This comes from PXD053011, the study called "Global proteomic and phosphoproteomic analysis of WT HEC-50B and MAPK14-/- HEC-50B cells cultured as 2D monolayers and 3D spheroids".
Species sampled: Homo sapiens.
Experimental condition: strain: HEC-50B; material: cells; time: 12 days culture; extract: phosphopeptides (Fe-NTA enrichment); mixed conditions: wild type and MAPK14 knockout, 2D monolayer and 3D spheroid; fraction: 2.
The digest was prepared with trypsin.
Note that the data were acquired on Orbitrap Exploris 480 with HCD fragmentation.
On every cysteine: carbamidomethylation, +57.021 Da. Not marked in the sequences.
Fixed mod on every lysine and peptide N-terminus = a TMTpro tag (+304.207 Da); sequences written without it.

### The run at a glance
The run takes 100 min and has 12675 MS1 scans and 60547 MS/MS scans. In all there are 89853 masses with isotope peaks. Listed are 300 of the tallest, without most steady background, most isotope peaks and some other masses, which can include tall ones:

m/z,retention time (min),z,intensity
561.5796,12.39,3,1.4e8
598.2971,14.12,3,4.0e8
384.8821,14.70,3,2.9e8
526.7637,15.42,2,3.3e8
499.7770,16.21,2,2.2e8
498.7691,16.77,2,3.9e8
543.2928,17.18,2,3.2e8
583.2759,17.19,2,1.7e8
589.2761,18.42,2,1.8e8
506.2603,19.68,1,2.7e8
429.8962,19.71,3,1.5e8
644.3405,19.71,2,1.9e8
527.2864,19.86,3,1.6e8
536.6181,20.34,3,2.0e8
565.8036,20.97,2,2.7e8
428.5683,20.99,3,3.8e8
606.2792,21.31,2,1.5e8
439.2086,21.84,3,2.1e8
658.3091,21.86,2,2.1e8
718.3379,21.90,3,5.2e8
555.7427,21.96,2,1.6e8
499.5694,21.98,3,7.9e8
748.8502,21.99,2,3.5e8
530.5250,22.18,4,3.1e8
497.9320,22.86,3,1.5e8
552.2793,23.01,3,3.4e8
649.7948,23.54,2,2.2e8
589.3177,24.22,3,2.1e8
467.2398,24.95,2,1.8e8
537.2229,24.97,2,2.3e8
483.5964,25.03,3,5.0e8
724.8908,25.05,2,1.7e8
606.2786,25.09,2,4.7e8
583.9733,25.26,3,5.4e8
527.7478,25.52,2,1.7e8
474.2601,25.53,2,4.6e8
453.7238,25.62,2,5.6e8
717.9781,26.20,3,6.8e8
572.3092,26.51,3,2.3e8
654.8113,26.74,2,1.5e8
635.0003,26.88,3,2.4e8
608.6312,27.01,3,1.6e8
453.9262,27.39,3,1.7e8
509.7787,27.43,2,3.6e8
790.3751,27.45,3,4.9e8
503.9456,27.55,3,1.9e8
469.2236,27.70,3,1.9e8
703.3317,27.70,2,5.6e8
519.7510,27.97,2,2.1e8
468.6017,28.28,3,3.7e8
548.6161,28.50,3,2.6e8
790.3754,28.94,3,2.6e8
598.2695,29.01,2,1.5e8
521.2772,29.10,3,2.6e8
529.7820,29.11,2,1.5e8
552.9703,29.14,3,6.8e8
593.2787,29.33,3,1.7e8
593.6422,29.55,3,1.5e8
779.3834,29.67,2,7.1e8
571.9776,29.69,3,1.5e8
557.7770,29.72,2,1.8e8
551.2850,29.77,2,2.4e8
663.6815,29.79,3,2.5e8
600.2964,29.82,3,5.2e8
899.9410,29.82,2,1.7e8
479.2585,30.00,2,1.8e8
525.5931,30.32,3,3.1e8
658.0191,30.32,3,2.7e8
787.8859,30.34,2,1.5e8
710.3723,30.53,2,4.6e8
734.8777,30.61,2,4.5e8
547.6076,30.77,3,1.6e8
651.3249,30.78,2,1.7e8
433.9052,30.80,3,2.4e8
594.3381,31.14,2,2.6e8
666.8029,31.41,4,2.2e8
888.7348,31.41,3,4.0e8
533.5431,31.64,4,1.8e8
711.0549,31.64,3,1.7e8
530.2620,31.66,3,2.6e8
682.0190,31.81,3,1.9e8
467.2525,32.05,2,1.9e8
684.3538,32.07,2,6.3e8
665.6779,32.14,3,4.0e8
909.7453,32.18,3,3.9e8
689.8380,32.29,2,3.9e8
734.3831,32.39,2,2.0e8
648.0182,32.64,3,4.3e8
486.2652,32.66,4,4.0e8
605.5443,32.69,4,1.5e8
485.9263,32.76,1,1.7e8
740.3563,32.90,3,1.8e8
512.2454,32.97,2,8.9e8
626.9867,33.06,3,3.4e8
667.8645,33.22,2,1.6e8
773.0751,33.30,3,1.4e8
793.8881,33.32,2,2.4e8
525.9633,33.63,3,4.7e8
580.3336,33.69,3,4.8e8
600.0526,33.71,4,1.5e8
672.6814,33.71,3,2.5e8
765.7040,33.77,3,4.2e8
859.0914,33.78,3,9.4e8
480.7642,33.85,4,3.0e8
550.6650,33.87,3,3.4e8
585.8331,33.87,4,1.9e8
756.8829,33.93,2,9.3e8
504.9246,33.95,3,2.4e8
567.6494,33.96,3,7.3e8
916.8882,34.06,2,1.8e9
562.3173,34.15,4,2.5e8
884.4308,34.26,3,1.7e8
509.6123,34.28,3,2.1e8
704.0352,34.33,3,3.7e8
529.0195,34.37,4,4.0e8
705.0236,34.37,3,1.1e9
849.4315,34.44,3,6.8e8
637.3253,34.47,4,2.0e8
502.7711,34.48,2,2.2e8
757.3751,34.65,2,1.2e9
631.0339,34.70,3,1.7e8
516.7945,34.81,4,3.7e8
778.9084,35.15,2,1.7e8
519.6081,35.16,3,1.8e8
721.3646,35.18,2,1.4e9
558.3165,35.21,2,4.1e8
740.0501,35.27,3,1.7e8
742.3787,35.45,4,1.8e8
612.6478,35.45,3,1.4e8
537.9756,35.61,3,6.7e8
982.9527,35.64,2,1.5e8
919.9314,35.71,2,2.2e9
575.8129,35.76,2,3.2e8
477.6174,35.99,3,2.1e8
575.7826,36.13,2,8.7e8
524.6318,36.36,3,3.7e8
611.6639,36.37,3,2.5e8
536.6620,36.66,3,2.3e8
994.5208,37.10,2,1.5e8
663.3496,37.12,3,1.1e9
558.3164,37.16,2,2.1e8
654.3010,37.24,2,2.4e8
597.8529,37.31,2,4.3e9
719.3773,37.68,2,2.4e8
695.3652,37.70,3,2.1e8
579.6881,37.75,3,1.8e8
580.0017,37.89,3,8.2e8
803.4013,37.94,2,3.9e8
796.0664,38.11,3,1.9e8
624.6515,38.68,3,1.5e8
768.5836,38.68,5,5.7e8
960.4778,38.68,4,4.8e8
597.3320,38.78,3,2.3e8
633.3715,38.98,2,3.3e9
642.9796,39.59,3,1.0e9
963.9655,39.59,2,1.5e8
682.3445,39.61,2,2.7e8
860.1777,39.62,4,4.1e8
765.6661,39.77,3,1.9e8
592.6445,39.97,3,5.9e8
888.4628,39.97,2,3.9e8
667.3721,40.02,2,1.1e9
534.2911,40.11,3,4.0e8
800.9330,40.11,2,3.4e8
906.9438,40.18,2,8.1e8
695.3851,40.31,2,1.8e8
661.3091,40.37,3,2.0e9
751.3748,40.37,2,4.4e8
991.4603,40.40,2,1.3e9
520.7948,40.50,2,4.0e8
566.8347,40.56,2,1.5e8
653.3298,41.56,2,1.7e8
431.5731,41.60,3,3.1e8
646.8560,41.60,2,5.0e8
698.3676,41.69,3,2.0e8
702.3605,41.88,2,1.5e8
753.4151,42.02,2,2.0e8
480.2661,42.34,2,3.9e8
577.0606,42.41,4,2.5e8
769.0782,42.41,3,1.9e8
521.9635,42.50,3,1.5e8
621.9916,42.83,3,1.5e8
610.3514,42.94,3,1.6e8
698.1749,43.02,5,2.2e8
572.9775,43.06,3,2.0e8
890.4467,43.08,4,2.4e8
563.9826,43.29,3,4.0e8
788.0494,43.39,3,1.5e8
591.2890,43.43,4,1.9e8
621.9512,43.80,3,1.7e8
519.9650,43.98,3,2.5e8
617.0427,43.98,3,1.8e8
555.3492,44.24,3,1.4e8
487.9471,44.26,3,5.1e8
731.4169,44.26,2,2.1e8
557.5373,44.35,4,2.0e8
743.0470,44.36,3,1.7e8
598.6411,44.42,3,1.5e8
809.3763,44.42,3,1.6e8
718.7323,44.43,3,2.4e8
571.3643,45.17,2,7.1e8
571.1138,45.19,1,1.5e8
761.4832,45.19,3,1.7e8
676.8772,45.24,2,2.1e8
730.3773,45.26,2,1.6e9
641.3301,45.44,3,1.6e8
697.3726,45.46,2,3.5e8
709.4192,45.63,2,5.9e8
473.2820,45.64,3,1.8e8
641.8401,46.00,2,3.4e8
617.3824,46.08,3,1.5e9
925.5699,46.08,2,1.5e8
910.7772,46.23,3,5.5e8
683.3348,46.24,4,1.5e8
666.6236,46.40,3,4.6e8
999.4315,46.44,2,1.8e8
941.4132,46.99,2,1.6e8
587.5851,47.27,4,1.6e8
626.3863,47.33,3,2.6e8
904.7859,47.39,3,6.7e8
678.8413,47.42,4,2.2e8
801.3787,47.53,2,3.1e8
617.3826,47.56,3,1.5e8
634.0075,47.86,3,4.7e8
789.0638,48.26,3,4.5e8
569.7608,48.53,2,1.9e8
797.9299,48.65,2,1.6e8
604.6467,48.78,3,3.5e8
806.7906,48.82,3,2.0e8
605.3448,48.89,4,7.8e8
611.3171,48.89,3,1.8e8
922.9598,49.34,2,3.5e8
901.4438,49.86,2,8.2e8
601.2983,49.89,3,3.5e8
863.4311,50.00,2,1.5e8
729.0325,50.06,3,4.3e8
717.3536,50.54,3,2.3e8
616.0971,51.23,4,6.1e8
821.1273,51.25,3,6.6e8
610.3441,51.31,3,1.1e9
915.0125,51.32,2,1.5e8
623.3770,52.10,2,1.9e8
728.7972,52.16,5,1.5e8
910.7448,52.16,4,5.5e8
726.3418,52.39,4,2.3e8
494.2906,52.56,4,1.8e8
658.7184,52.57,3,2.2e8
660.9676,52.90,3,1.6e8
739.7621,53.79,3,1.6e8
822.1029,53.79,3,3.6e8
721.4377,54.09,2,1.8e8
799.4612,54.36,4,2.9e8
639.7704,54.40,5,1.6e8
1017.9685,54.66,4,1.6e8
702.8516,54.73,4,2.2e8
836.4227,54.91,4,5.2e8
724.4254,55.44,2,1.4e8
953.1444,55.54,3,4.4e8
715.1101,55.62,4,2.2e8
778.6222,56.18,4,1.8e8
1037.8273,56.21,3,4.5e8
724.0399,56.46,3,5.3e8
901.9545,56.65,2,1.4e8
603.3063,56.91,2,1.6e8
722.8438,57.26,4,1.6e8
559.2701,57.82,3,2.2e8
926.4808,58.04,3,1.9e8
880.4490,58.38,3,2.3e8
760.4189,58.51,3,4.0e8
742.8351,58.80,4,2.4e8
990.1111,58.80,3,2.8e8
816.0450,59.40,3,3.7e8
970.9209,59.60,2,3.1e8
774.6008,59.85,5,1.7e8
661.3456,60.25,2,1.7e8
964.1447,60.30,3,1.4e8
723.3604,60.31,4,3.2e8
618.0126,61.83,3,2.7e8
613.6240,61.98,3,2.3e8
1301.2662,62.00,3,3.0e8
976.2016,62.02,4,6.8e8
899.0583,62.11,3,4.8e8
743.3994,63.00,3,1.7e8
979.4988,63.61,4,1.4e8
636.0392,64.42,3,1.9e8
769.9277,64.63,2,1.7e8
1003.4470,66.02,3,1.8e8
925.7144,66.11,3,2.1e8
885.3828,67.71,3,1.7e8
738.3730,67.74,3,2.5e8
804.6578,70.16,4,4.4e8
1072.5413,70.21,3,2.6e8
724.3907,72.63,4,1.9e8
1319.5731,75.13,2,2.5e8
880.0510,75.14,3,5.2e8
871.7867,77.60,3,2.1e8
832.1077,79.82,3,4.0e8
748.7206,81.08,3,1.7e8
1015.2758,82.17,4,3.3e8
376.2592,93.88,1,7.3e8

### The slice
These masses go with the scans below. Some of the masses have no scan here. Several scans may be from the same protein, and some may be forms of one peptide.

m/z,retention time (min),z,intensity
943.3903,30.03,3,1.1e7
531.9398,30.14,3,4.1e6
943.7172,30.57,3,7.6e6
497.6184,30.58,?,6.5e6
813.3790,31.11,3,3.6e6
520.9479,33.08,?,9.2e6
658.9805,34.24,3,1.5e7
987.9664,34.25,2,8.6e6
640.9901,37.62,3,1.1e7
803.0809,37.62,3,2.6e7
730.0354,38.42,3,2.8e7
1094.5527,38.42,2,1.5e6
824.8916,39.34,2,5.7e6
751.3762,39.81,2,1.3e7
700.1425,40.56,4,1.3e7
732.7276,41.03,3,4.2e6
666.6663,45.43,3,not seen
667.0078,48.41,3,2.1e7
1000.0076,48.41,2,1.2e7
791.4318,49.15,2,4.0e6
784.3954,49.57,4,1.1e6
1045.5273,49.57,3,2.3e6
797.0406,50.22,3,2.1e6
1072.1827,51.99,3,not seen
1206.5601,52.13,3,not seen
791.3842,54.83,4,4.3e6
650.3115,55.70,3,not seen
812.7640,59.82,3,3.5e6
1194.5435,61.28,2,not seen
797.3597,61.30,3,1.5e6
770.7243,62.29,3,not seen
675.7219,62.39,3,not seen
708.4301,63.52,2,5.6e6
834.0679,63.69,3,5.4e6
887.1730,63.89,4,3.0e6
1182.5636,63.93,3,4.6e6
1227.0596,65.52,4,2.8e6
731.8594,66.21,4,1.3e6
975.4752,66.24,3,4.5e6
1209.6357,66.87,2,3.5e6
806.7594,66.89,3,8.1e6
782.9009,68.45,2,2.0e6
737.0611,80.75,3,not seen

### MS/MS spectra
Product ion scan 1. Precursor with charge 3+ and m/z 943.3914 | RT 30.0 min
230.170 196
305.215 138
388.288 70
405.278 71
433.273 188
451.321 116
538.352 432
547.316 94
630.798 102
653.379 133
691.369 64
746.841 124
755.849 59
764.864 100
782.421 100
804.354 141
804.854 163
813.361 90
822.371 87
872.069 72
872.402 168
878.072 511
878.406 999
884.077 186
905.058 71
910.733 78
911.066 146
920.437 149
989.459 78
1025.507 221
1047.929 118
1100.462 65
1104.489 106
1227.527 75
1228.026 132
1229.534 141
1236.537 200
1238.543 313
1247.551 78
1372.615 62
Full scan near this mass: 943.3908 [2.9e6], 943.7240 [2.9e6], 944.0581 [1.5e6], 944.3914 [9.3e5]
Peaks accounted for: cleaved tag (305.215) | a1 (405.278) | b1 (433.273) | y1 (451.321) | y2 (538.352) | b2 (547.316) | b9-H3PO4^2 (630.798) | y3 (653.379) | b4 (691.369) | y10-H3PO4^2 (764.864) | y4 (782.421) | y10-H2O^2 (804.854) | y11-H3PO4^2 (822.371) | precursor-H3PO4^3 (910.733) | precursor-H3PO4^3 isotope (911.066) | b6 (920.437) | b7-H3PO4 (989.459) | y6 (1025.507) | b8-H3PO4 (1104.489) | y9-H3PO4 (1372.615)
Assignment: QNGSNDS(+79.97)DRYS(+79.97)DNEEDSK, probability 0.98

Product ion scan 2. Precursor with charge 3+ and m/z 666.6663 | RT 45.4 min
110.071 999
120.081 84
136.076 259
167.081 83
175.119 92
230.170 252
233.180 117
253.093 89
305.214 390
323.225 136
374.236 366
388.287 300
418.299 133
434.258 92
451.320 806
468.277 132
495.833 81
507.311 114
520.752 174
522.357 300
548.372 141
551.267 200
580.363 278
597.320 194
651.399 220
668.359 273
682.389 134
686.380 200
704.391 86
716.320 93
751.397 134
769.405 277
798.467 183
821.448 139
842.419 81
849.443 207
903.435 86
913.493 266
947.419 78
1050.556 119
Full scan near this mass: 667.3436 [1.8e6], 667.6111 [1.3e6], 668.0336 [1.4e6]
Peaks accounted for: H immonium (110.071) | F immonium (120.081) | Y immonium (136.076) | int(HD) (253.093) | cleaved tag (305.214) | y1 (451.320) | b7-H3PO4^2 (551.267) | y2 (580.363) | y3 (651.399) | b4-H3PO4 (686.380) | y4 (798.467) | b5-H3PO4 (849.443) | y5 (913.493) | b5 (947.419) | y6 (1050.556)
Assignment: S(+79.97)PSQYHDFAEK via the M+1 peak, probability 0.90

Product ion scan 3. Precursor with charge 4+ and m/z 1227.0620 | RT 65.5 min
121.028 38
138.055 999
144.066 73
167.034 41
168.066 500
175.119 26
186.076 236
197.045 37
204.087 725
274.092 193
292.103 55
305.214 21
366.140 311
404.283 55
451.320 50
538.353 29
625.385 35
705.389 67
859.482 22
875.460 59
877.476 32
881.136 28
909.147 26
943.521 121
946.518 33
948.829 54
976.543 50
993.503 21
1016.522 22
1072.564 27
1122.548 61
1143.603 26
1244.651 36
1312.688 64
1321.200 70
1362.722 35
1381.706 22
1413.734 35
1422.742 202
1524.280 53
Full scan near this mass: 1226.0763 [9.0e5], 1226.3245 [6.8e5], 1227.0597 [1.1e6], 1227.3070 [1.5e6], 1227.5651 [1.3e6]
Peaks accounted for: oxonium HexNAc fragment (138.055) | oxonium HexNAc fragment (144.066) | oxonium HexNAc-2H2O (168.066) | y1 (175.119) | oxonium HexNAc-H2O (186.076) | oxonium HexNAc (204.087) | oxonium NeuAc-H2O (274.092) | oxonium NeuAc (292.103) | cleaved tag (305.214) | oxonium HexHexNAc (366.140) | b1 (404.283) | b3 (705.389) | b5 (877.476) | Y0^3 (881.136) | y8 (943.521) | Y1^3 (948.829) | b6 (976.543) | Y2^3 (1016.522) | y9 (1072.564) | y10 (1143.603) | y11 (1244.651) | Y0^2 (1321.200) | y12 (1381.706) | Y1^2 (1422.742) | Y2^2 (1524.280)
Assignment: VWDTAVGLN(+2262.81)HTAEPSLQTLER via the M+1 peak, probability 0.90

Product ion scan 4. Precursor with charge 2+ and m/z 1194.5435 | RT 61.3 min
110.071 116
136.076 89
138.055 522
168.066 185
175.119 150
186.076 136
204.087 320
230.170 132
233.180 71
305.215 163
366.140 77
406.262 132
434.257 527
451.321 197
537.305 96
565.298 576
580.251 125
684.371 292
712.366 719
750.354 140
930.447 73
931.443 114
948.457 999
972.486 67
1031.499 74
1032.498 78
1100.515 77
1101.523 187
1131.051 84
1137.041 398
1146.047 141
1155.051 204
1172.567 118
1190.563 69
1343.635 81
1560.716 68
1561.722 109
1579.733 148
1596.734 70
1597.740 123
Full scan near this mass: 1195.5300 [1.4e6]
Peaks accounted for: Y immonium (136.076) | y1 (175.119) | cleaved tag (305.215) | a1 (406.262) | b1 (434.257) | a2 (537.305) | b2 (565.298) | y5 (580.251) | a3 (684.371) | b3 (712.366) | y7 (750.354) | y9-H2O (930.447) | y9 (948.457) | b5 (972.486) | y10-H3PO4 (1031.499) | y10-H3PO4 isotope (1032.498) | b6 (1101.523) | b7 (1172.567) | b12-H3PO4 (1597.740)
Assignment: EMFPYEAST(+79.97)PTGISASCR, probability 0.80; else EMFPYEAS(+79.97)TPTGISASCR, probability 0.05
Same sequence; the site is what is uncertain.

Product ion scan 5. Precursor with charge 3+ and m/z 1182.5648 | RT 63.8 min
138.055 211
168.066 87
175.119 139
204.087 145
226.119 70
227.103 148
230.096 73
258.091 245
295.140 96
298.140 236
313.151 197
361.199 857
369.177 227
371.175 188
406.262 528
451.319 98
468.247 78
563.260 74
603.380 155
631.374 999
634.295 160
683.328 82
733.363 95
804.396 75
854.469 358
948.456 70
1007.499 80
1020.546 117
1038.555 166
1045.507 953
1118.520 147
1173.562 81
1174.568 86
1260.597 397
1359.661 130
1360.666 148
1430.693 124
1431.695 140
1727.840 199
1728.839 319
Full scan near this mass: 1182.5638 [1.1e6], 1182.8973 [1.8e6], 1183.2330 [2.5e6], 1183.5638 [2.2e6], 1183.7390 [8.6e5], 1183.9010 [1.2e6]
Peaks accounted for: y1 (175.119) | int(PQ) (226.119) | int(PE) (227.103) | int(PC-CO) (230.096) | int(PC) (258.091) | int(PNT-H2O) (295.140) | int(PEA) (298.140) | int(PNT) (313.151) | y2 (361.199) | int(PEAA) (369.177) | int(PCL) (371.175) | b1 (406.262) | int(PEAAV) (468.247) | y4 (563.260) | a3 (603.380) | b3 (631.374) | y5 (634.295) | y6 (733.363) | y7 (804.396) | b6-H3PO4 (854.469) | y9 (948.456) | b8-H3PO4 (1038.555) | y10 (1045.507) | b8-H2O (1118.520) | y11 (1173.562) | y11 isotope (1174.568) | y12 (1260.597) | y13 (1359.661) | y13 isotope (1360.666) | y14 (1430.693) | y14 isotope (1431.695) | y17 (1727.840) | y17 isotope (1728.839)
Assignment: TPQPGS(+79.97)PSPNTPCLPEAAVSQPGSAVASDWR, probability 0.95

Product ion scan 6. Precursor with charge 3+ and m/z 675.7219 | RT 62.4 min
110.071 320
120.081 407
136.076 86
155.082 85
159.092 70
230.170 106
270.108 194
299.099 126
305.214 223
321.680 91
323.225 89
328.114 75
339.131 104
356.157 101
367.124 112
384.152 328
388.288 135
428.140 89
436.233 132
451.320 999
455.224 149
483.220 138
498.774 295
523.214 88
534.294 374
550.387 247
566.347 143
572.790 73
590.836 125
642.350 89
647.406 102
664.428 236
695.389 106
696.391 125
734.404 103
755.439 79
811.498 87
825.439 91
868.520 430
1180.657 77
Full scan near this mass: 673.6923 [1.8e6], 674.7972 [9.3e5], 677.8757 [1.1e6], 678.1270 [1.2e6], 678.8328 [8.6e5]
Peaks accounted for: no ion series assigned
Assignment: not identified

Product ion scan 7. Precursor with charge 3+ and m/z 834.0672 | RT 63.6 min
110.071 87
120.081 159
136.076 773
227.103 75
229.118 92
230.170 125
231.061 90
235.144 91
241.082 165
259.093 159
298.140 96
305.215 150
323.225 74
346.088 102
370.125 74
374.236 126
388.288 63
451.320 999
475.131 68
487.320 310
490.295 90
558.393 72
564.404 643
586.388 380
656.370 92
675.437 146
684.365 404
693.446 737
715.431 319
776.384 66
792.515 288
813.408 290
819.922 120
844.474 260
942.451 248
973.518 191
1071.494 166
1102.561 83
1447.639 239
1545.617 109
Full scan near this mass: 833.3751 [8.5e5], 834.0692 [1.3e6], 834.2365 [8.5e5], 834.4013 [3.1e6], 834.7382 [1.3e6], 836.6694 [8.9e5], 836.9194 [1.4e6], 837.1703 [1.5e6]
Peaks accounted for: Y immonium (136.076) | int(VE) (229.118) | int(DD) (231.061) | int(EE-H2O) (241.082) | int(EE) (259.093) | cleaved tag (305.215) | int(DDD) (346.088) | y1 (451.320) | int(EDDD) (475.131) | b2-H3PO4 (487.320) | y2 (564.404) | b3-H3PO4 (586.388) | a3 (656.370) | y3-H2O (675.437) | b3 (684.365) | y3 (693.446) | b4-H3PO4 (715.431) | y4 (792.515) | b4 (813.408) | b5-H3PO4 (844.474) | b5 (942.451) | b6-H3PO4 (973.518) | b6 (1071.494) | b7-H3PO4 (1102.561) | b10-H3PO4 (1447.639) | b10 (1545.617)
Assignment: S(+79.97)IVEEEEDDDYVELK, probability 0.99

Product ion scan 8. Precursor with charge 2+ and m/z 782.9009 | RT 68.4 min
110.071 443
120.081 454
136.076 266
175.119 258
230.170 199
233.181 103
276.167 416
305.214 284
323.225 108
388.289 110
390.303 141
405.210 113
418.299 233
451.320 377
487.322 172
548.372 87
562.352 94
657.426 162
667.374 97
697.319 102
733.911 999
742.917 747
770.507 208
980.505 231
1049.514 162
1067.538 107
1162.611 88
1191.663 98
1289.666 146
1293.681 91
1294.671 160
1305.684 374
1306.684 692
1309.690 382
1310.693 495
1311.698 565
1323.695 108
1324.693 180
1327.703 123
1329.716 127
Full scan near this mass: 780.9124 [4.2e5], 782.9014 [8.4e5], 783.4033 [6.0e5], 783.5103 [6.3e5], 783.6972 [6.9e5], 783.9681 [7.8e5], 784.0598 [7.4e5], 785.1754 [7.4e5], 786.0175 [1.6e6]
Peaks accounted for: Y immonium (136.076) | y1 (175.119) | y2 (276.167) | cleaved tag (305.214) | a1 (390.303) | y3 (405.210) | b1 (418.299) | b2-H3PO4 (487.322) | b4-H3PO4 (657.426) | y5 (697.319) | precursor-H3PO4^2 (733.911) | b5-H3PO4 (770.507) | y8 (980.505) | b8-H3PO4 (1191.663)
Assignment: IS(+79.97)GLIYEETR, probability 0.99

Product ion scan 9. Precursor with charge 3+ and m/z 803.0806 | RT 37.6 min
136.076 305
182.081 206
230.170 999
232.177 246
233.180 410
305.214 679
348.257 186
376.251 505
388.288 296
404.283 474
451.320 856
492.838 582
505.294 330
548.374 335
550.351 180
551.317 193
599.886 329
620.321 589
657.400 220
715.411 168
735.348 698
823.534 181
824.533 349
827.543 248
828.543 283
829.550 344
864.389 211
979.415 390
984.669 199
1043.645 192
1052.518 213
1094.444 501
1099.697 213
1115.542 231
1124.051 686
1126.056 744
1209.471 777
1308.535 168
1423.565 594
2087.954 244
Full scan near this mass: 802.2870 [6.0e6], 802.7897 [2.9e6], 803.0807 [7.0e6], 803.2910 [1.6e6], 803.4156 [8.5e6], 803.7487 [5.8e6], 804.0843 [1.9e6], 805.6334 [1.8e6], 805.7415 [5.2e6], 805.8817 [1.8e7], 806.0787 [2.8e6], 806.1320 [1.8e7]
Peaks accounted for: cleaved tag (305.214) | a1 (348.257) | b1 (376.251) | y1 (451.320) | y3^2 (492.838) | b2 (505.294) | y4^2 (550.351) | y5^2 (599.886) | b3 (620.321) | y6^2 (657.400) | b4 (735.348) | b5 (864.389) | b6 (979.415) | y3 (984.669) | b7 (1094.444) | y4 (1099.697) | b8 (1209.471) | b9 (1308.535) | b10 (1423.565)
Assignment: AEDDEDDDVDTKK, probability 0.99

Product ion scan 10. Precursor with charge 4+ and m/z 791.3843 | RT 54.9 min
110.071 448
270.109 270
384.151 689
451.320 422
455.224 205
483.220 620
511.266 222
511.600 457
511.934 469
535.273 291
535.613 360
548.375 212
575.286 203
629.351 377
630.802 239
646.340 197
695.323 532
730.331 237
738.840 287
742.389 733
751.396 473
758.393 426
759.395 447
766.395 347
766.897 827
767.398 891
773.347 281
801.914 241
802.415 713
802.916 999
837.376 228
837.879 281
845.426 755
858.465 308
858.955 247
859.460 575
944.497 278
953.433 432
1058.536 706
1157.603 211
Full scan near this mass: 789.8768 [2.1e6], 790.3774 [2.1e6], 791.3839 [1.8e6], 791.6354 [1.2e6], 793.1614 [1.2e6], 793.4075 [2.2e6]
Peaks accounted for: H immonium (110.071) | y5 (629.351) | b8^2 (630.802) | b9^2 (695.323) | b10-NH3^2 (730.331) | b10^2 (738.840) | y6 (758.393) | b4 (759.395) | b11-H2O^2 (773.347) | b12-H2O^2 (837.376) | b12-H2O^2 isotope (837.879) | y7 (845.426) | b5 (858.465) | y8 (944.497) | b14^2 (953.433) | y9 (1058.536) | y10 (1157.603)
Assignment: TESHVNCQESSQVDVVNVSEGFHLR via the M+1 peak, probability 0.95

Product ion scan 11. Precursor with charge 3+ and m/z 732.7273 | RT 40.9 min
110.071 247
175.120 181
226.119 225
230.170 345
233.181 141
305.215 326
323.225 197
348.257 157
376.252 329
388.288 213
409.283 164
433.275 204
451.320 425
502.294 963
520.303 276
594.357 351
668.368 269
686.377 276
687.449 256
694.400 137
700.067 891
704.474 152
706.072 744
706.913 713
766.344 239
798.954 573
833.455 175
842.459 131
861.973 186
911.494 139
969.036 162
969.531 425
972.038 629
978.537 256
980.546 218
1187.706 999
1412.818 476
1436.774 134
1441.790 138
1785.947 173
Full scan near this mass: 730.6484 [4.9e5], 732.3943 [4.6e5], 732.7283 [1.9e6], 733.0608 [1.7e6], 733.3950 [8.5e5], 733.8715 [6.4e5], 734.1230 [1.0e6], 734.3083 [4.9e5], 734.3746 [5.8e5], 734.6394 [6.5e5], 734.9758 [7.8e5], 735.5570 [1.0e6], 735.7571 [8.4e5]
Peaks accounted for: int(PQ) (226.119) | cleaved tag (305.215) | a1 (348.257) | b1 (376.252) | y4^2 (409.283) | b2 (433.275) | y1 (451.320) | b3-H3PO4 (502.294) | y8^2 (594.357) | b5-H3PO4 (686.377) | y3-NH3 (687.449) | precursor-H3PO4^3 (700.067) | y3 (704.474) | y10^2 (706.913) | b5-H2O (766.344) | y12^2 (798.954) | y14-H3PO4^2 (861.973) | b7-H3PO4 (911.494) | y8 (1187.706) | y10 (1412.818)
Assignment: AGS(+79.97)PSPQPSGELPRK, probability 0.75; else AGSPS(+79.97)PQPSGELPRK, probability 0.20
Same sequence; the site is what is uncertain.

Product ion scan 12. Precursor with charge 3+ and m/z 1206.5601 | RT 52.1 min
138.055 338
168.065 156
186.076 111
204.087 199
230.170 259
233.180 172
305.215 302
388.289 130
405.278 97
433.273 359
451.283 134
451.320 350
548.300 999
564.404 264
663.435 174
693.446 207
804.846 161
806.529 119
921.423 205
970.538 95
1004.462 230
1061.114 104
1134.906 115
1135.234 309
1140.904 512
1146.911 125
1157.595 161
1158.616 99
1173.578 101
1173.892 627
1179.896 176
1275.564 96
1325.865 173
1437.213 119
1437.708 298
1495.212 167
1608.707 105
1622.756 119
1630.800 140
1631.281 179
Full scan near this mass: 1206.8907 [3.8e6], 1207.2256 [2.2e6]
Peaks accounted for: cleaved tag (305.215) | a1 (405.278) | b1 (433.273) | y1 (451.320) | b2 (548.300) | y2 (564.404) | y6^2 (663.435) | y3 (693.446) | y4 (806.529) | y14-H2O^2 (1158.616) | y6 (1325.865)
Assignment: QN(+0.98)GS(+79.97)NDS(+79.97)DRYSDNEEDSKIELK via the M+1 peak, probability 0.80

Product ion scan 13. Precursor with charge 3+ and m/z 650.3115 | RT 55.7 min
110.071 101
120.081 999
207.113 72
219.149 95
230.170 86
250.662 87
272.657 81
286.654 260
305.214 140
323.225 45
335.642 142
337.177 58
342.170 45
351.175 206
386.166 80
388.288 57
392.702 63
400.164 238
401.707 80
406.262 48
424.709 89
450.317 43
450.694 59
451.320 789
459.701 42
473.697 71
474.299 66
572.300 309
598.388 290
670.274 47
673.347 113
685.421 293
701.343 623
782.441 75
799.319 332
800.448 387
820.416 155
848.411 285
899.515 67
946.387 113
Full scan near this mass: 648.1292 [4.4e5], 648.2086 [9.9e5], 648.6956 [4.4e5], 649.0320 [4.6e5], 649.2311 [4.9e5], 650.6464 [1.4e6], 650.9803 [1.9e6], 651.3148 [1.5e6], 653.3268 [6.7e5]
Peaks accounted for: no ion series assigned
Assignment: unassigned

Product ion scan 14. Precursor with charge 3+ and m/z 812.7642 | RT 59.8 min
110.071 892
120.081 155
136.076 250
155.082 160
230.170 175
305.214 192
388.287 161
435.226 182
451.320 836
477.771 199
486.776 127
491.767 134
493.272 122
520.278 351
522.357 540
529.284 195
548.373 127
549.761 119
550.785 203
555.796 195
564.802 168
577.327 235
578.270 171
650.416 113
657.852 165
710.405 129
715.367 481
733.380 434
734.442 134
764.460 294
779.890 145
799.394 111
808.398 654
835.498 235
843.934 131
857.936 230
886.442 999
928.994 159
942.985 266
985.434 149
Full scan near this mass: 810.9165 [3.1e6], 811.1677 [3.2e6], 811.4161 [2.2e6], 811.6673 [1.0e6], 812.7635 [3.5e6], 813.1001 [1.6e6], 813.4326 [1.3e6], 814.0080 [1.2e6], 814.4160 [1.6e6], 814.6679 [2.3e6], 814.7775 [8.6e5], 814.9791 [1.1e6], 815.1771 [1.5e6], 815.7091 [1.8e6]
Peaks accounted for: Y immonium (136.076) | cleaved tag (305.214) | y1 (451.320) | y2 (522.357) | b3 (577.327) | y3 (650.416) | b5-H3PO4 (733.380) | y4 (764.460) | y5 (835.498) | b7 (985.434)
Assignment: TGNSS(+79.97)PGIGAVYLANQAK, probability 0.65; else TGNS(+79.97)SPGIGAVYLANQAK, probability 0.25
Same sequence; the site is what is uncertain.

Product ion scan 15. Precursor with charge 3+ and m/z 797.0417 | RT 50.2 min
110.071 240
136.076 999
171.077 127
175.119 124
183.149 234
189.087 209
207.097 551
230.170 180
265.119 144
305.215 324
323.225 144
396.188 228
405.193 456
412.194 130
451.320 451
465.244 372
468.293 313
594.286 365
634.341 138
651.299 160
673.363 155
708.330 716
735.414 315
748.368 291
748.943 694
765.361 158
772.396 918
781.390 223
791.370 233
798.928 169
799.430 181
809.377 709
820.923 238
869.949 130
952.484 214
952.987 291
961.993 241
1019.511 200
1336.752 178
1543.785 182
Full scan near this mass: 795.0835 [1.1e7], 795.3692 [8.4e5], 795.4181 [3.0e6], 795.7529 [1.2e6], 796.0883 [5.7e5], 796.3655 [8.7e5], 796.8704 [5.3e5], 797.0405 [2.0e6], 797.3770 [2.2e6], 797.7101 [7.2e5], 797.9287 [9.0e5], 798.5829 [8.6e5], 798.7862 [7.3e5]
Peaks accounted for: Y immonium (136.076) | y2-H2O (189.087) | y2 (207.097) | int(YT) (265.119) | cleaved tag (305.215) | b1 (465.244) | b2 (594.286) | y6 (651.299) | b9^2 (673.363) | b3 (708.330) | b11-H3PO4^2 (772.396) | precursor-NH3^3 (791.370) | b4 (809.377) | b12-H3PO4^2 (820.923) | b6 (1019.511) | b11-H3PO4 (1543.785)
Assignment: CENTPLIGRES(+79.97)PPPSYTS, probability 0.98

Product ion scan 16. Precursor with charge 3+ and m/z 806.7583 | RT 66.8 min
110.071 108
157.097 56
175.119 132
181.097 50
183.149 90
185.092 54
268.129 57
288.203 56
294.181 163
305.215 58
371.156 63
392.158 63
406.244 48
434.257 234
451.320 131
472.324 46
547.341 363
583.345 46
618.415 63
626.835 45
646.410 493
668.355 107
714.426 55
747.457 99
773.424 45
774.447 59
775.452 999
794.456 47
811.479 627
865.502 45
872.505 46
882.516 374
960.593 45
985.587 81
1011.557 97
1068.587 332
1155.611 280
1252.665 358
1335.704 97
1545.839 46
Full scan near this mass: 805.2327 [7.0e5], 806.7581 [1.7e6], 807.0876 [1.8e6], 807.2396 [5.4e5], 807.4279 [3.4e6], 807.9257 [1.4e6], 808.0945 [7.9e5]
Peaks accounted for: int(PS-CO) (157.097) | y1 (175.119) | int(PS) (185.092) | y2 (288.203) | cleaved tag (305.215) | int(PSGE) (371.156) | int(PLT(+79.97)) (392.158) | y7^2 (406.244) | b1 (434.257) | y4 (472.324) | b2 (547.341) | a3 (618.415) | y12^2 (626.835) | b3 (646.410) | y13-H3PO4^2 (668.355) | y6 (714.426) | a4 (747.457) | y15-H3PO4^2 (773.424) | b4 (775.452) | y7-NH3 (794.456) | y7 (811.479) | b5 (872.505) | y8 (882.516) | b6 (985.587) | y9 (1011.557) | y10 (1068.587) | y11 (1155.611) | y12 (1252.665) | y13-H3PO4 (1335.704) | y15-H3PO4 (1545.839)
Assignment: ELVEPLT(+79.97)PSGEAPNQALLR, probability 0.99

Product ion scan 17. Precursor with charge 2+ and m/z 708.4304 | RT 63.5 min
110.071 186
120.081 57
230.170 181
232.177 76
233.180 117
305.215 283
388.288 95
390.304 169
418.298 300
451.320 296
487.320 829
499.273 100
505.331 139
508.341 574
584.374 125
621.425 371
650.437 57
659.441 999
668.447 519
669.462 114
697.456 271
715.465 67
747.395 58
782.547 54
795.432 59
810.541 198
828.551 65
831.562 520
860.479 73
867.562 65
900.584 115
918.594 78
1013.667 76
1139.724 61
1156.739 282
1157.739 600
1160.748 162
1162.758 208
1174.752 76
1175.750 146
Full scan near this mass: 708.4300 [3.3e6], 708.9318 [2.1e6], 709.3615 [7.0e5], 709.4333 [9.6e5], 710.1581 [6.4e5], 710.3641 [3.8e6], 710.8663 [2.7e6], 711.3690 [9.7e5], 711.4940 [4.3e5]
Peaks accounted for: cleaved tag (305.215) | y1 (451.320) | b2-H3PO4 (487.320) | y2 (508.341) | b3-H3PO4 (584.374) | y3 (621.425) | precursor-H3PO4^2 (659.441) | b4-H3PO4 (697.456) | b4 (795.432) | b5-H3PO4 (810.541) | y5 (831.562) | b6-H3PO4 (867.562)
Assignment: S(+79.97)LPLLGK, probability 0.55; else S(+79.97)LIPLGK, probability 0.10

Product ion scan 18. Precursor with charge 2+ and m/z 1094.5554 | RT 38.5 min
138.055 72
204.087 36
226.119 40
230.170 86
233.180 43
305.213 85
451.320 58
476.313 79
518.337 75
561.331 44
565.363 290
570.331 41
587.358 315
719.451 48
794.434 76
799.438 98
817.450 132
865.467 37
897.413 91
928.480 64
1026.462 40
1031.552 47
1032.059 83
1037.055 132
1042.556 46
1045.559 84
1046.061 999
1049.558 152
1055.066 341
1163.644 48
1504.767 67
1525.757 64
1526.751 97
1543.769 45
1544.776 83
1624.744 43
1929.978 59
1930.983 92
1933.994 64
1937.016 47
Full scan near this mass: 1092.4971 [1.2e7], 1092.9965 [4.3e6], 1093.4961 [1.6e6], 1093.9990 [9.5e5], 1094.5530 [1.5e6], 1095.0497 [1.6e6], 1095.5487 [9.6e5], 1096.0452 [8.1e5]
Peaks accounted for: cleaved tag (305.213) | y1 (451.320) | b2 (518.337) | y3 (565.363) | b3-H3PO4 (587.358) | y6 (794.434) | b5-H3PO4 (799.438) | y7 (865.467) | b5 (897.413) | b6-H3PO4 (928.480) | b6 (1026.462) | y9-H2O (1031.552) | precursor-H3PO4^2 (1045.559) | y9 (1049.558) | b13-H3PO4 (1525.757) | b13-H3PO4 isotope (1526.751)
Assignment: GRS(+79.97)PDELPSAGGDGGK, probability 0.90

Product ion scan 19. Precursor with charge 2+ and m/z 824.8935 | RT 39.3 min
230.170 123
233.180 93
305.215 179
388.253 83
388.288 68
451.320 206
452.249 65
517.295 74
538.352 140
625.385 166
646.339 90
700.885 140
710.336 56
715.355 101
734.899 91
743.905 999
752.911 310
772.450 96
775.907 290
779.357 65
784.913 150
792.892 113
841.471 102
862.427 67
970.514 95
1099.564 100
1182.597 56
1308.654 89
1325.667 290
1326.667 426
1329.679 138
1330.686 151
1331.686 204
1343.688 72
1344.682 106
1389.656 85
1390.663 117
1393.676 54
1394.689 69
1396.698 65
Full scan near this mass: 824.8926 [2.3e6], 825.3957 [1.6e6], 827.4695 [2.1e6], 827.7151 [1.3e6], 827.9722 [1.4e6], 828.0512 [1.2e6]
Peaks accounted for: cleaved tag (305.215) | y1 (451.320) | b1 (452.249) | b2-CH4SO (517.295) | y2 (538.352) | y3 (625.385) | b3-CH4SO (646.339) | b3 (710.336) | y4 (772.450) | precursor-H3PO4^2 (775.907) | b4-H3PO4 (779.357) | precursor-CH4SO^2 (792.892) | y5-H3PO4 (841.471) | y6-H3PO4 (970.514) | y7-H3PO4 (1099.564)
Assignment: M(+15.99)EES(+79.97)FSSK, probability 0.99

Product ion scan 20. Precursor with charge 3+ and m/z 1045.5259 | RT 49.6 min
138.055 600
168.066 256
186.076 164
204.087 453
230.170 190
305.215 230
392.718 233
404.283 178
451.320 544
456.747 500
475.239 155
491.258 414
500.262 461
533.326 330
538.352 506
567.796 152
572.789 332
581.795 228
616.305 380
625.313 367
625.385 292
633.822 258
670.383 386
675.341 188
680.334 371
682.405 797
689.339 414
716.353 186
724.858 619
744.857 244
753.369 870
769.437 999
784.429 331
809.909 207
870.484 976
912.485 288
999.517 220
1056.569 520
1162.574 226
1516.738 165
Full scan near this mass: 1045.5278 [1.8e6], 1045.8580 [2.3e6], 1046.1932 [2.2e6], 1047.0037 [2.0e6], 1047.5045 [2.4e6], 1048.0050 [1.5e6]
Peaks accounted for: cleaved tag (305.215) | b4^2 (392.718) | b1 (404.283) | y1 (451.320) | b5^2 (456.747) | b6-H2O^2 (491.258) | b6^2 (500.262) | b2 (533.326) | y2 (538.352) | b7-H2O^2 (572.789) | b7^2 (581.795) | b8-H2O^2 (616.305) | b8^2 (625.313) | y3 (625.385) | b3 (670.383) | b9-H2O^2 (680.334) | y4 (682.405) | b9^2 (689.339) | b10^2 (724.858) | b11-NH3^2 (744.857) | b11^2 (753.369) | y5 (769.437) | b4 (784.429) | b12^2 (809.909) | y6 (870.484) | b5 (912.485) | b6 (999.517) | y7 (1056.569) | b7 (1162.574) | y11 (1516.738)
Assignment: VEHNQSYSQAGITETEWTSGSSK, probability 0.99

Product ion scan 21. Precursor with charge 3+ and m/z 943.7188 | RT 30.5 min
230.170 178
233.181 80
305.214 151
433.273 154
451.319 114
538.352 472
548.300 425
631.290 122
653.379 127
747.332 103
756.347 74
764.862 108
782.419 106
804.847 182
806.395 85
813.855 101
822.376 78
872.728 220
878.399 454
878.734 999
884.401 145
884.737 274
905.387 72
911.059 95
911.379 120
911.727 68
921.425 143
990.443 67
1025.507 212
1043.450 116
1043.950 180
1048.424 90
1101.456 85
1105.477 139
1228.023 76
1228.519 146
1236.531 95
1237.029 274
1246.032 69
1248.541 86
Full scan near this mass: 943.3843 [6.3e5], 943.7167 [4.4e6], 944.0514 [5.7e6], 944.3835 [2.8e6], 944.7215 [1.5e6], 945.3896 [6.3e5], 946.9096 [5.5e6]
Against scan 1, the neutral mass is about 0.98 Da heavier. Recurring here: scan 1's b1, y1, y2, y3, y4 and y6. Moved by the same mass: scan 1's b2 to 548.300.
Peaks accounted for: cleaved tag (305.214) | b1 (433.273) | y1 (451.319) | y2 (538.352) | b2 (548.300) | b9-H3PO4^2 (631.290) | y3 (653.379) | y4 (782.419) | y10-H2O^2 (804.847) | y10^2 (813.855) | precursor-H3PO4^3 (911.059) | b7-H3PO4 (990.443) | y6 (1025.507) | b8-H3PO4 (1105.477)
Assignment: QN(+0.98)GS(+79.97)NDSDRY(+79.97)SDNEEDSK, probability 0.85

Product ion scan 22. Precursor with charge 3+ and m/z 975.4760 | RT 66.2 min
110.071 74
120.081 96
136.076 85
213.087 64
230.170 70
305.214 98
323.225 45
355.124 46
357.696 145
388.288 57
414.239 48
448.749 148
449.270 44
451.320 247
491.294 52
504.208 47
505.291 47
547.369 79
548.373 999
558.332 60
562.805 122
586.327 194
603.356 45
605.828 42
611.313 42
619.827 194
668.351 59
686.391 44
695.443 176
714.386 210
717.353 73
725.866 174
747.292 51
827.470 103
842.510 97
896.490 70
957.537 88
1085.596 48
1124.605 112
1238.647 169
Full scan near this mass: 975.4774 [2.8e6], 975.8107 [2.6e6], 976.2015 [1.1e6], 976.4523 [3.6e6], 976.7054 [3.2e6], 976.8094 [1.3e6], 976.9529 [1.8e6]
Peaks accounted for: H immonium (110.071) | F immonium (120.081) | Y immonium (136.076) | int(PD) (213.087) | cleaved tag (305.214) | b4^2 (357.696) | b5^2 (414.239) | b6-H3PO4^2 (448.749) | b2 (449.270) | y1 (451.320) | int(PDYQ) (504.208) | b7-H3PO4^2 (505.291) | y2 (548.373) | a3 (558.332) | b8-H3PO4^2 (562.805) | b3 (586.327) | b9-H3PO4^2 (619.827) | b10-H3PO4^2 (668.351) | a4 (686.391) | y3 (695.443) | b4 (714.386) | b11-H3PO4^2 (725.866) | int(PDYQQD) (747.292) | b5 (827.470) | y4 (842.510) | b6-H3PO4 (896.490) | y5 (957.537) | y6 (1085.596) | b8-H3PO4 (1124.605) | b9-H3PO4 (1238.647)
Assignment: GSHQIS(+79.97)LDNPDYQQDFFPK, probability 0.99

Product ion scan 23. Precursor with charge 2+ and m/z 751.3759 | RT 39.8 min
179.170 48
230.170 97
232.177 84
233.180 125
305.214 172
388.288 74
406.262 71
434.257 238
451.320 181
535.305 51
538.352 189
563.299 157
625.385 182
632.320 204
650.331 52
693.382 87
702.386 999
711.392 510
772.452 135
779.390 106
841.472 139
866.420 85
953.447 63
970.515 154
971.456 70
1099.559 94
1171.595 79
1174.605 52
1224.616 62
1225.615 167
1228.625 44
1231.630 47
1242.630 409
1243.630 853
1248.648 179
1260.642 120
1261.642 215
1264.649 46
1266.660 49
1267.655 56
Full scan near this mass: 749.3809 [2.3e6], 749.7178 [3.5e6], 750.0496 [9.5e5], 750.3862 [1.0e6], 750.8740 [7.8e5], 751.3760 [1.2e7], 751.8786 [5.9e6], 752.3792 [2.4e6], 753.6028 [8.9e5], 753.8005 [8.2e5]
Against scan 19, the neutral mass is about 147.04 Da lighter. Shared peaks include scan 19's y1, y2, y3 and y4. Moved by the same mass: that scan's b3 to 563.299 (b2 here).
Peaks accounted for: cleaved tag (305.214) | a1 (406.262) | b1 (434.257) | y1 (451.320) | a2 (535.305) | y2 (538.352) | b2 (563.299) | y3 (625.385) | b3-H3PO4 (632.320) | precursor-H3PO4^2 (702.386) | y4 (772.452) | b4-H3PO4 (779.390) | y5-H3PO4 (841.472) | b5-H3PO4 (866.420) | b6-H3PO4 (953.447) | y6-H3PO4 (970.515)
Assignment: EES(+79.97)FSSK, probability 0.98

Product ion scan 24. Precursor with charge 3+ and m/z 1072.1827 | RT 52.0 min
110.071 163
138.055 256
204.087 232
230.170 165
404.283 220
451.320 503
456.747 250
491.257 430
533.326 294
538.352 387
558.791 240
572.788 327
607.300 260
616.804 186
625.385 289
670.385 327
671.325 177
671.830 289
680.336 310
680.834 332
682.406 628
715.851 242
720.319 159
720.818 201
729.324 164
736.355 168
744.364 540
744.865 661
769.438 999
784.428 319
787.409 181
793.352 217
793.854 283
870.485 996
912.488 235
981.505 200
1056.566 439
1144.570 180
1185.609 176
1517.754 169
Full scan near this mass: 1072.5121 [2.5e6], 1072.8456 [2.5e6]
Compared with scan 20, this peptide measures about 79.97 Da heavier. Shared peaks include scan 20's b5^2, y1, y2, y3, y4, y5, y6 and y7. Moved by the same mass, divided by the ion's charge: that scan's b9^2 to 729.324, b11^2 to 793.352.
Peaks accounted for: H immonium (110.071) | b1 (404.283) | y1 (451.320) | b5^2 (456.747) | b6-H3PO4^2 (491.257) | b2 (533.326) | y2 (538.352) | b7-H3PO4^2 (572.788) | y3 (625.385) | b3 (670.385) | b9-H3PO4^2 (680.336) | b9-H3PO4^2 isotope (680.834) | y4 (682.406) | b10-H3PO4^2 (715.851) | b9-H2O^2 (720.319) | b9-H2O^2 isotope (720.818) | b9^2 (729.324) | b11-H3PO4^2 (744.364) | b11-H3PO4^2 isotope (744.865) | y5 (769.438) | b4 (784.428) | b11^2 (793.352) | b11^2 isotope (793.854) | y6 (870.485) | b5 (912.488) | b6-H3PO4 (981.505) | y7 (1056.566) | b7-H3PO4 (1144.570) | y8 (1185.609)
Assignment: VEHNQS(+79.97)YSQAGITETEWTSGSSK, probability 0.98

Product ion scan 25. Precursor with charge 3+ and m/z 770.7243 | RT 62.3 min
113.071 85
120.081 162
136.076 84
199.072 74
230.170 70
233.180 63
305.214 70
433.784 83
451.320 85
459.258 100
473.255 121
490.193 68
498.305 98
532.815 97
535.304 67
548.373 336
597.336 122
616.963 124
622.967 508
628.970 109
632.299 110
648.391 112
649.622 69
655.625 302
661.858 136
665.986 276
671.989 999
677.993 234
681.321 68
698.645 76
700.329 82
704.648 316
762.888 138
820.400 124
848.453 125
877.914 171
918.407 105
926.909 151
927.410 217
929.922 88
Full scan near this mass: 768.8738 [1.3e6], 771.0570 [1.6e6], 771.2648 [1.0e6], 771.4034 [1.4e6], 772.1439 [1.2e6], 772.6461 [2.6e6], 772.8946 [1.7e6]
Peaks accounted for: Y immonium (136.076) | cleaved tag (305.214) | y1 (451.320) | b2 (535.304) | y2 (548.373) | b3 (648.391) | b5-H3PO4 (848.453)
Assignment: TEIMS(+79.97)PLYQDEAPK, probability 0.90

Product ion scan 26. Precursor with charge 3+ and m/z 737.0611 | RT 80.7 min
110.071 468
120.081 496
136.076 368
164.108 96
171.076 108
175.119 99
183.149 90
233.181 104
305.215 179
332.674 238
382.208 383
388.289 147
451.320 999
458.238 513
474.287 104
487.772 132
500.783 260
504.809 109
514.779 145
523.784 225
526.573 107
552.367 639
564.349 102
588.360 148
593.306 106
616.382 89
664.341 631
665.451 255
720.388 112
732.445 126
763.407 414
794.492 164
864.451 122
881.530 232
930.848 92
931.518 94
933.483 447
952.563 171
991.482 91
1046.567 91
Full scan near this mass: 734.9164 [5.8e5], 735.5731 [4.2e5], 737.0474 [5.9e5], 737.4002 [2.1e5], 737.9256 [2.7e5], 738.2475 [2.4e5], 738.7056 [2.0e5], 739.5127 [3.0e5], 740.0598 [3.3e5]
Peaks accounted for: cleaved tag (305.215) | y1 (451.320) | y2 (552.367) | b3 (593.306) | b4 (664.341) | y3 (665.451) | b5 (763.407) | y4 (794.492) | b6 (864.451) | y5 (881.530) | b7-H3PO4 (933.483) | y6 (952.563) | b8-H3PO4 (1046.567)
Assignment: AGCAVTS(+79.97)LLASELTK, probability 0.90

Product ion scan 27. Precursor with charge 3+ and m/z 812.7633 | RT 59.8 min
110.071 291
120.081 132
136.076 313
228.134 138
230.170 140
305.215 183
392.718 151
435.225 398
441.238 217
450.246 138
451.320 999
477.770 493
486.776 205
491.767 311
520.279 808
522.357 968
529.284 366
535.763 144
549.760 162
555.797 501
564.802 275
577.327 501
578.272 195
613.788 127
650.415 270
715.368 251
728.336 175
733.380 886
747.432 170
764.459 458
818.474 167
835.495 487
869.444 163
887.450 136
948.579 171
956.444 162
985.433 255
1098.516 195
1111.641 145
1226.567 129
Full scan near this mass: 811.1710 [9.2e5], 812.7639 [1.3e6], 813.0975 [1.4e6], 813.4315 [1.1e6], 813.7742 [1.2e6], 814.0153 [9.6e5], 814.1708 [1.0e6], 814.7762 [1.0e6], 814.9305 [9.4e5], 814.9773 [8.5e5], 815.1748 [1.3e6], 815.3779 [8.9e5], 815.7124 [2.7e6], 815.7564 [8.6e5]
Peaks accounted for: Y immonium (136.076) | int(GIG) (228.134) | cleaved tag (305.215) | y1 (451.320) | y2 (522.357) | b3 (577.327) | y3 (650.415) | b5-H3PO4 (733.380) | y4-NH3 (747.432) | y4 (764.459) | y5-NH3 (818.474) | y5 (835.495) | b7-H3PO4 (887.450) | y6 (948.579) | b7 (985.433) | b8 (1098.516) | y7 (1111.641) | b10 (1226.567)
Assignment: TGNSS(+79.97)PGIGAVYLANQAK, probability 0.80; else TGNS(+79.97)SPGIGAVYLANQAK, probability 0.20
Same sequence; the site is what is uncertain.

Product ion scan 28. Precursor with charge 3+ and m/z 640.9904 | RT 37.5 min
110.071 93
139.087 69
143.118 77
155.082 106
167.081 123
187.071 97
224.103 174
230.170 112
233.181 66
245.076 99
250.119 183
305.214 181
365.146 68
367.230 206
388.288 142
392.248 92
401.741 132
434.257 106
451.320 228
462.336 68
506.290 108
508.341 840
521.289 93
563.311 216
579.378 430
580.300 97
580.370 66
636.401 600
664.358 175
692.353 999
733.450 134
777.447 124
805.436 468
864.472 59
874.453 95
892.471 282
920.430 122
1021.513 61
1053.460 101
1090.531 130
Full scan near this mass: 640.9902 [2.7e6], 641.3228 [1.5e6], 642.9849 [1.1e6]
Peaks accounted for: int(PG) (155.082) | int(GE) (187.071) | cleaved tag (305.214) | y5^2 (367.230) | b1 (392.248) | y6-H3PO4^2 (401.741) | y1 (451.320) | b2 (506.290) | y2 (508.341) | b3 (563.311) | y3 (579.378) | y4 (636.401) | a4 (664.358) | b4 (692.353) | y5 (733.450) | a5 (777.447) | b5 (805.436) | a6 (864.472) | b6-H2O (874.453) | b6 (892.471) | b7 (1021.513) | b8-H3PO4 (1090.531)
Assignment: SNGELSES(+79.97)PGAGK, probability 0.99

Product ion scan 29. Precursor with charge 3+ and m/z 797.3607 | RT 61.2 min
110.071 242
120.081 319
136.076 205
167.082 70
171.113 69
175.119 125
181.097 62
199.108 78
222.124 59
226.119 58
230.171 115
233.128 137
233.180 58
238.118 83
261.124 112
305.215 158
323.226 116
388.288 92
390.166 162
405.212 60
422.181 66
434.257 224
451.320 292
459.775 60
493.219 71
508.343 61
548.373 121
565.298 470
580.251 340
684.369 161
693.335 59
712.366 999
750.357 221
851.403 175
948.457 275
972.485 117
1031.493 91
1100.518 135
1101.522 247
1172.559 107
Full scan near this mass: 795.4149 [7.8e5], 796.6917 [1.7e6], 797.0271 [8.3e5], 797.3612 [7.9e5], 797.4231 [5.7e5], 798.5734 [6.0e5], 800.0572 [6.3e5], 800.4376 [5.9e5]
Peaks accounted for: F immonium (120.081) | Y immonium (136.076) | int(GI) (171.113) | y1 (175.119) | int(PT-H2O) (181.097) | int(PT) (199.108) | int(PY-CO) (233.128) | int(PY) (261.124) | cleaved tag (305.215) | int(PYE) (390.166) | y3 (422.181) | b1 (434.257) | y4 (493.219) | b2 (565.298) | y5 (580.251) | a3 (684.369) | y6 (693.335) | b3 (712.366) | y7 (750.357) | y8 (851.403) | y9 (948.457) | b5 (972.485) | y10-H3PO4 (1031.493) | b6 (1101.522) | b7 (1172.559)
Assignment: EMFPYEAST(+79.97)PTGISASCR via the M+2 peak, probability 0.90; else EMFPYEAS(+79.97)TPTGISASCR via the M+2 peak, probability 0.10
Same sequence; the site is what is uncertain.

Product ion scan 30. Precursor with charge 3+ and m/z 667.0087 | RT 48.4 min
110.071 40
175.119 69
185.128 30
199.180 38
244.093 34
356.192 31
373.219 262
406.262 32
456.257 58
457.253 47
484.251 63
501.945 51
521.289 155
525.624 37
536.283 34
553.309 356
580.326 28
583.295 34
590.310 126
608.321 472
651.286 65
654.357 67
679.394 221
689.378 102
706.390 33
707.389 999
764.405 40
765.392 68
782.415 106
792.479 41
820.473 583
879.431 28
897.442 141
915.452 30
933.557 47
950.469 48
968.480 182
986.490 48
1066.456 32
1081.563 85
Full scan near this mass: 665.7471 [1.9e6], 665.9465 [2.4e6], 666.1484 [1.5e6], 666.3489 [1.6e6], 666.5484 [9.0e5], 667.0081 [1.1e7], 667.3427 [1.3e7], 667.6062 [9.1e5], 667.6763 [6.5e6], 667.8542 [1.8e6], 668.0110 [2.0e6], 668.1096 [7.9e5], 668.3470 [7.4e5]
Peaks accounted for: y1 (175.119) | int(IA) (185.128) | int(DQ) (244.093) | y3-NH3 (356.192) | y3 (373.219) | b1 (406.262) | y4-H3PO4 (456.257) | b2 (521.289) | y5-H3PO4 (553.309) | a3 (580.326) | b3-H2O (590.310) | b3 (608.321) | y5 (651.286) | y6-H3PO4 (654.357) | a4 (679.394) | b4-H2O (689.378) | b4 (707.389) | y7-H3PO4 (782.415) | a5 (792.479) | b5 (820.473) | y8-H3PO4 (897.442) | b6 (933.557) | y9-H3PO4 (968.480) | y9 (1066.456) | y10-H3PO4 (1081.563)
Assignment: TDSVIIADQTPT(+79.97)PTR, probability 0.99

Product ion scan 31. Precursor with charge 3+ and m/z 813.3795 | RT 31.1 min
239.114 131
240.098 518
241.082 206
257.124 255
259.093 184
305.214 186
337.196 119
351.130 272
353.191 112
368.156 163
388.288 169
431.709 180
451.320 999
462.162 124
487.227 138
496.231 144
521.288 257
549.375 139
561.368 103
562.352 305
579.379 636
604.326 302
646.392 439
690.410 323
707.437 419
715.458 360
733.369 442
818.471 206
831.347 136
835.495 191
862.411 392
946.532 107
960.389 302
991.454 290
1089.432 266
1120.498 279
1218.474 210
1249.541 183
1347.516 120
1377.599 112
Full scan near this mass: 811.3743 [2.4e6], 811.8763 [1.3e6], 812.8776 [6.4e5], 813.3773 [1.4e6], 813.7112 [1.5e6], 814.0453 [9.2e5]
Peaks accounted for: int(EE-H2O) (241.082) | int(QQ) (257.124) | int(EE) (259.093) | cleaved tag (305.214) | y1 (451.320) | b2 (521.288) | y2-H2O (561.368) | y2-NH3 (562.352) | y2 (579.379) | b3-H3PO4 (604.326) | y3-NH3 (690.410) | y3 (707.437) | b4-H3PO4 (733.369) | y4-NH3 (818.471) | b4 (831.347) | y4 (835.495) | b5-H3PO4 (862.411) | y5-NH3 (946.532) | b5 (960.389) | b6-H3PO4 (991.454) | b6 (1089.432) | b7-H3PO4 (1120.498) | b7 (1218.474) | b8-H3PO4 (1249.541) | b8 (1347.516) | b9-H3PO4 (1377.599)
Assignment: TDT(+79.97)EEEEEQQQQQK, probability 0.95

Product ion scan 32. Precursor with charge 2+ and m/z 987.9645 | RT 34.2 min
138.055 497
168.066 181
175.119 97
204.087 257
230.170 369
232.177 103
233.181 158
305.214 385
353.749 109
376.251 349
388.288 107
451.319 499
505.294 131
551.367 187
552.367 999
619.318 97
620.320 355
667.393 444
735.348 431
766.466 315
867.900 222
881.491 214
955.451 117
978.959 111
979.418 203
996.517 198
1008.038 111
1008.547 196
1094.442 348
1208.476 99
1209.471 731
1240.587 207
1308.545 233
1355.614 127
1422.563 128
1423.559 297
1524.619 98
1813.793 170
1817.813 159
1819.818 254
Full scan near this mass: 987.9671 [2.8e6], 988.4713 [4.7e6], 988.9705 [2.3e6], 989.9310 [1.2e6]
Against scan 9, the neutral mass is about 432.31 Da lighter. Shared peaks include scan 9's b3, b4, b6, b7, b8, b9, b10 and y1. Shifted by that mass: scan 9's y3 to 552.367 (y2 here), y4 to 667.393 (y3 here).
Peaks accounted for: cleaved tag (305.214) | b1 (376.251) | y1 (451.319) | b2 (505.294) | y2 (552.367) | b3 (620.320) | y3 (667.393) | b4 (735.348) | y4 (766.466) | y5 (881.491) | precursor-H2O^2 (978.959) | b6 (979.418) | y6 (996.517) | b7 (1094.442) | b8 (1209.471) | y8 (1240.587) | b9 (1308.545) | y9 (1355.614) | b10 (1423.559) | b11 (1524.619)
Assignment: AEDDEDDDVDTK, probability 0.99

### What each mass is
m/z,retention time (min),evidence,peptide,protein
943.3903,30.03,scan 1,QNGSNDS(+79.97)DRYS(+79.97)DNEEDSK,TMPO
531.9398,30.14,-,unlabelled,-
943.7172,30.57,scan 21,QN(+0.98)GS(+79.97)NDSDRY(+79.97)SDNEEDSK,TMPO
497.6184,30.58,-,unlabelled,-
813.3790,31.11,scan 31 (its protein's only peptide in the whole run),TDT(+79.97)EEEEEQQQQQK,TCF20 (rests on one peptide)
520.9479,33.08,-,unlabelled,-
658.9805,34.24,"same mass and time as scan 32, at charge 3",AEDDEDDDVDTK,PTMA
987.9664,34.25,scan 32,AEDDEDDDVDTK,PTMA
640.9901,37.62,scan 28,SNGELSES(+79.97)PGAGK,BPTF
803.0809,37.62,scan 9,AEDDEDDDVDTKK,PTMA
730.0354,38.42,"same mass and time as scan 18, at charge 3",GRS(+79.97)PDELPSAGGDGGK,DIAPH1
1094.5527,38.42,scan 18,GRS(+79.97)PDELPSAGGDGGK,DIAPH1
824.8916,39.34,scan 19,M(+15.99)EES(+79.97)FSSK,TMPO
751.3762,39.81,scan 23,EES(+79.97)FSSK,TMPO
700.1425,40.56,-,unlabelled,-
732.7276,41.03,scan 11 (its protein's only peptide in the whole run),AGS(+79.97)PSPQPSGELPRK (site uncertain),ARHGAP45 (rests on one peptide)
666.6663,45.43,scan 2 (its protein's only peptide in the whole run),S(+79.97)PSQYHDFAEK via the M+1 peak,TCF20 (rests on one peptide)
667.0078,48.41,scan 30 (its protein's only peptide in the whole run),TDSVIIADQTPT(+79.97)PTR,ATF7 (rests on one peptide)
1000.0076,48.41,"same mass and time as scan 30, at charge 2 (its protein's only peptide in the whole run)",TDSVIIADQTPT(+79.97)PTR,ATF7 (rests on one peptide)
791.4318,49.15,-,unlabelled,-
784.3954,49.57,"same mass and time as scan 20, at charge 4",VEHNQSYSQAGITETEWTSGSSK,TMPO
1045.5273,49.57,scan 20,VEHNQSYSQAGITETEWTSGSSK,TMPO
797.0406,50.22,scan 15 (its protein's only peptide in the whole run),CENTPLIGRES(+79.97)PPPSYTS,TTYH3 (rests on one peptide)
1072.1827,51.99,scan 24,VEHNQS(+79.97)YSQAGITETEWTSGSSK,TMPO
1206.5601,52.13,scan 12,QN(+0.98)GS(+79.97)NDS(+79.97)DRYSDNEEDSKIELK via the M+1 peak (uncertain),"TMPO, if the peptide is right"
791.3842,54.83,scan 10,TESHVNCQESSQVDVVNVSEGFHLR via the M+1 peak,BPTF
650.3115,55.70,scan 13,unlabelled,-
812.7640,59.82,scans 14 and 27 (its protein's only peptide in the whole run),TGNSS(+79.97)PGIGAVYLANQAK (site uncertain),RTP4 (rests on one peptide)
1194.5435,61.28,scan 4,EMFPYEAST(+79.97)PTGISASCR (site uncertain),TMPO
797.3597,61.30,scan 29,EMFPYEAST(+79.97)PTGISASCR via the M+2 peak (site uncertain),TMPO
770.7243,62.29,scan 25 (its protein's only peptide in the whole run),TEIMS(+79.97)PLYQDEAPK,FTSJ3 (rests on one peptide)
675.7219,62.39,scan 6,unlabelled,-
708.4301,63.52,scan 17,S(+79.97)LPLLGK (uncertain),-
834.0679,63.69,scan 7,S(+79.97)IVEEEEDDDYVELK,LRBA
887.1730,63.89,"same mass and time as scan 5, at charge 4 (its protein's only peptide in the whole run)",TPQPGS(+79.97)PSPNTPCLPEAAVSQPGSAVASDWR,TELO2 (rests on one peptide)
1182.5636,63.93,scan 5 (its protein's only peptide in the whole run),TPQPGS(+79.97)PSPNTPCLPEAAVSQPGSAVASDWR,TELO2 (rests on one peptide)
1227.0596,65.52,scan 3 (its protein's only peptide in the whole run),VWDTAVGLN(+2262.81)HTAEPSLQTLER via the M+1 peak,TTYH3 (rests on one peptide)
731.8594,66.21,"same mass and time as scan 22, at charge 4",GSHQIS(+79.97)LDNPDYQQDFFPK,EGFR
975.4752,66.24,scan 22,GSHQIS(+79.97)LDNPDYQQDFFPK,EGFR
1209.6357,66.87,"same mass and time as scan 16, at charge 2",ELVEPLT(+79.97)PSGEAPNQALLR,EGFR
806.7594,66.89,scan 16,ELVEPLT(+79.97)PSGEAPNQALLR,EGFR
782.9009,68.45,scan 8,IS(+79.97)GLIYEETR,H4C1
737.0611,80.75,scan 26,AGCAVTS(+79.97)LLASELTK,DIAPH1

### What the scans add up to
- Scans 1, 4, 19, 20, 21, 23, 24 and 29: 5 peptides of Lamina-associated polypeptide 2, isoforms beta/gamma (TMPO, P42167). These scans cover residues 174-191, 217-239, 347-364 and 382-389 of its 454 residues. Scan 12 may belong here too.
- Scans 2 and 31: 2 peptides of Transcription factor 20 (TCF20, Q9UGU0). These scans cover residues 1005-1015 and 1762-1775 of its 1960 residues.
- Scans 3 and 15: 2 peptides of Protein tweety homolog 3 (TTYH3, Q9C0H2). These scans cover residues 136-156 and 486-503 of its 523 residues.
- Scans 9 and 32: 2 peptides of Prothymosin alpha (PTMA, P06454). These scans cover residues 92-104 of its 111 residues.
- Scans 10 and 28: 2 peptides of Nucleosome-remodeling factor subunit BPTF (BPTF, Q12830). These scans cover residues 756-768 and 1150-1174 of its 3046 residues.
- Scans 16 and 22: 2 peptides of Epidermal growth factor receptor (EGFR, P00533). These scans cover residues 687-705 and 1161-1179 of its 1210 residues.
- Scans 18 and 26: 2 peptides of Protein diaphanous homolog 1 (DIAPH1, O60610). These scans cover residues 20-35 and 1225-1239 of its 1272 residues.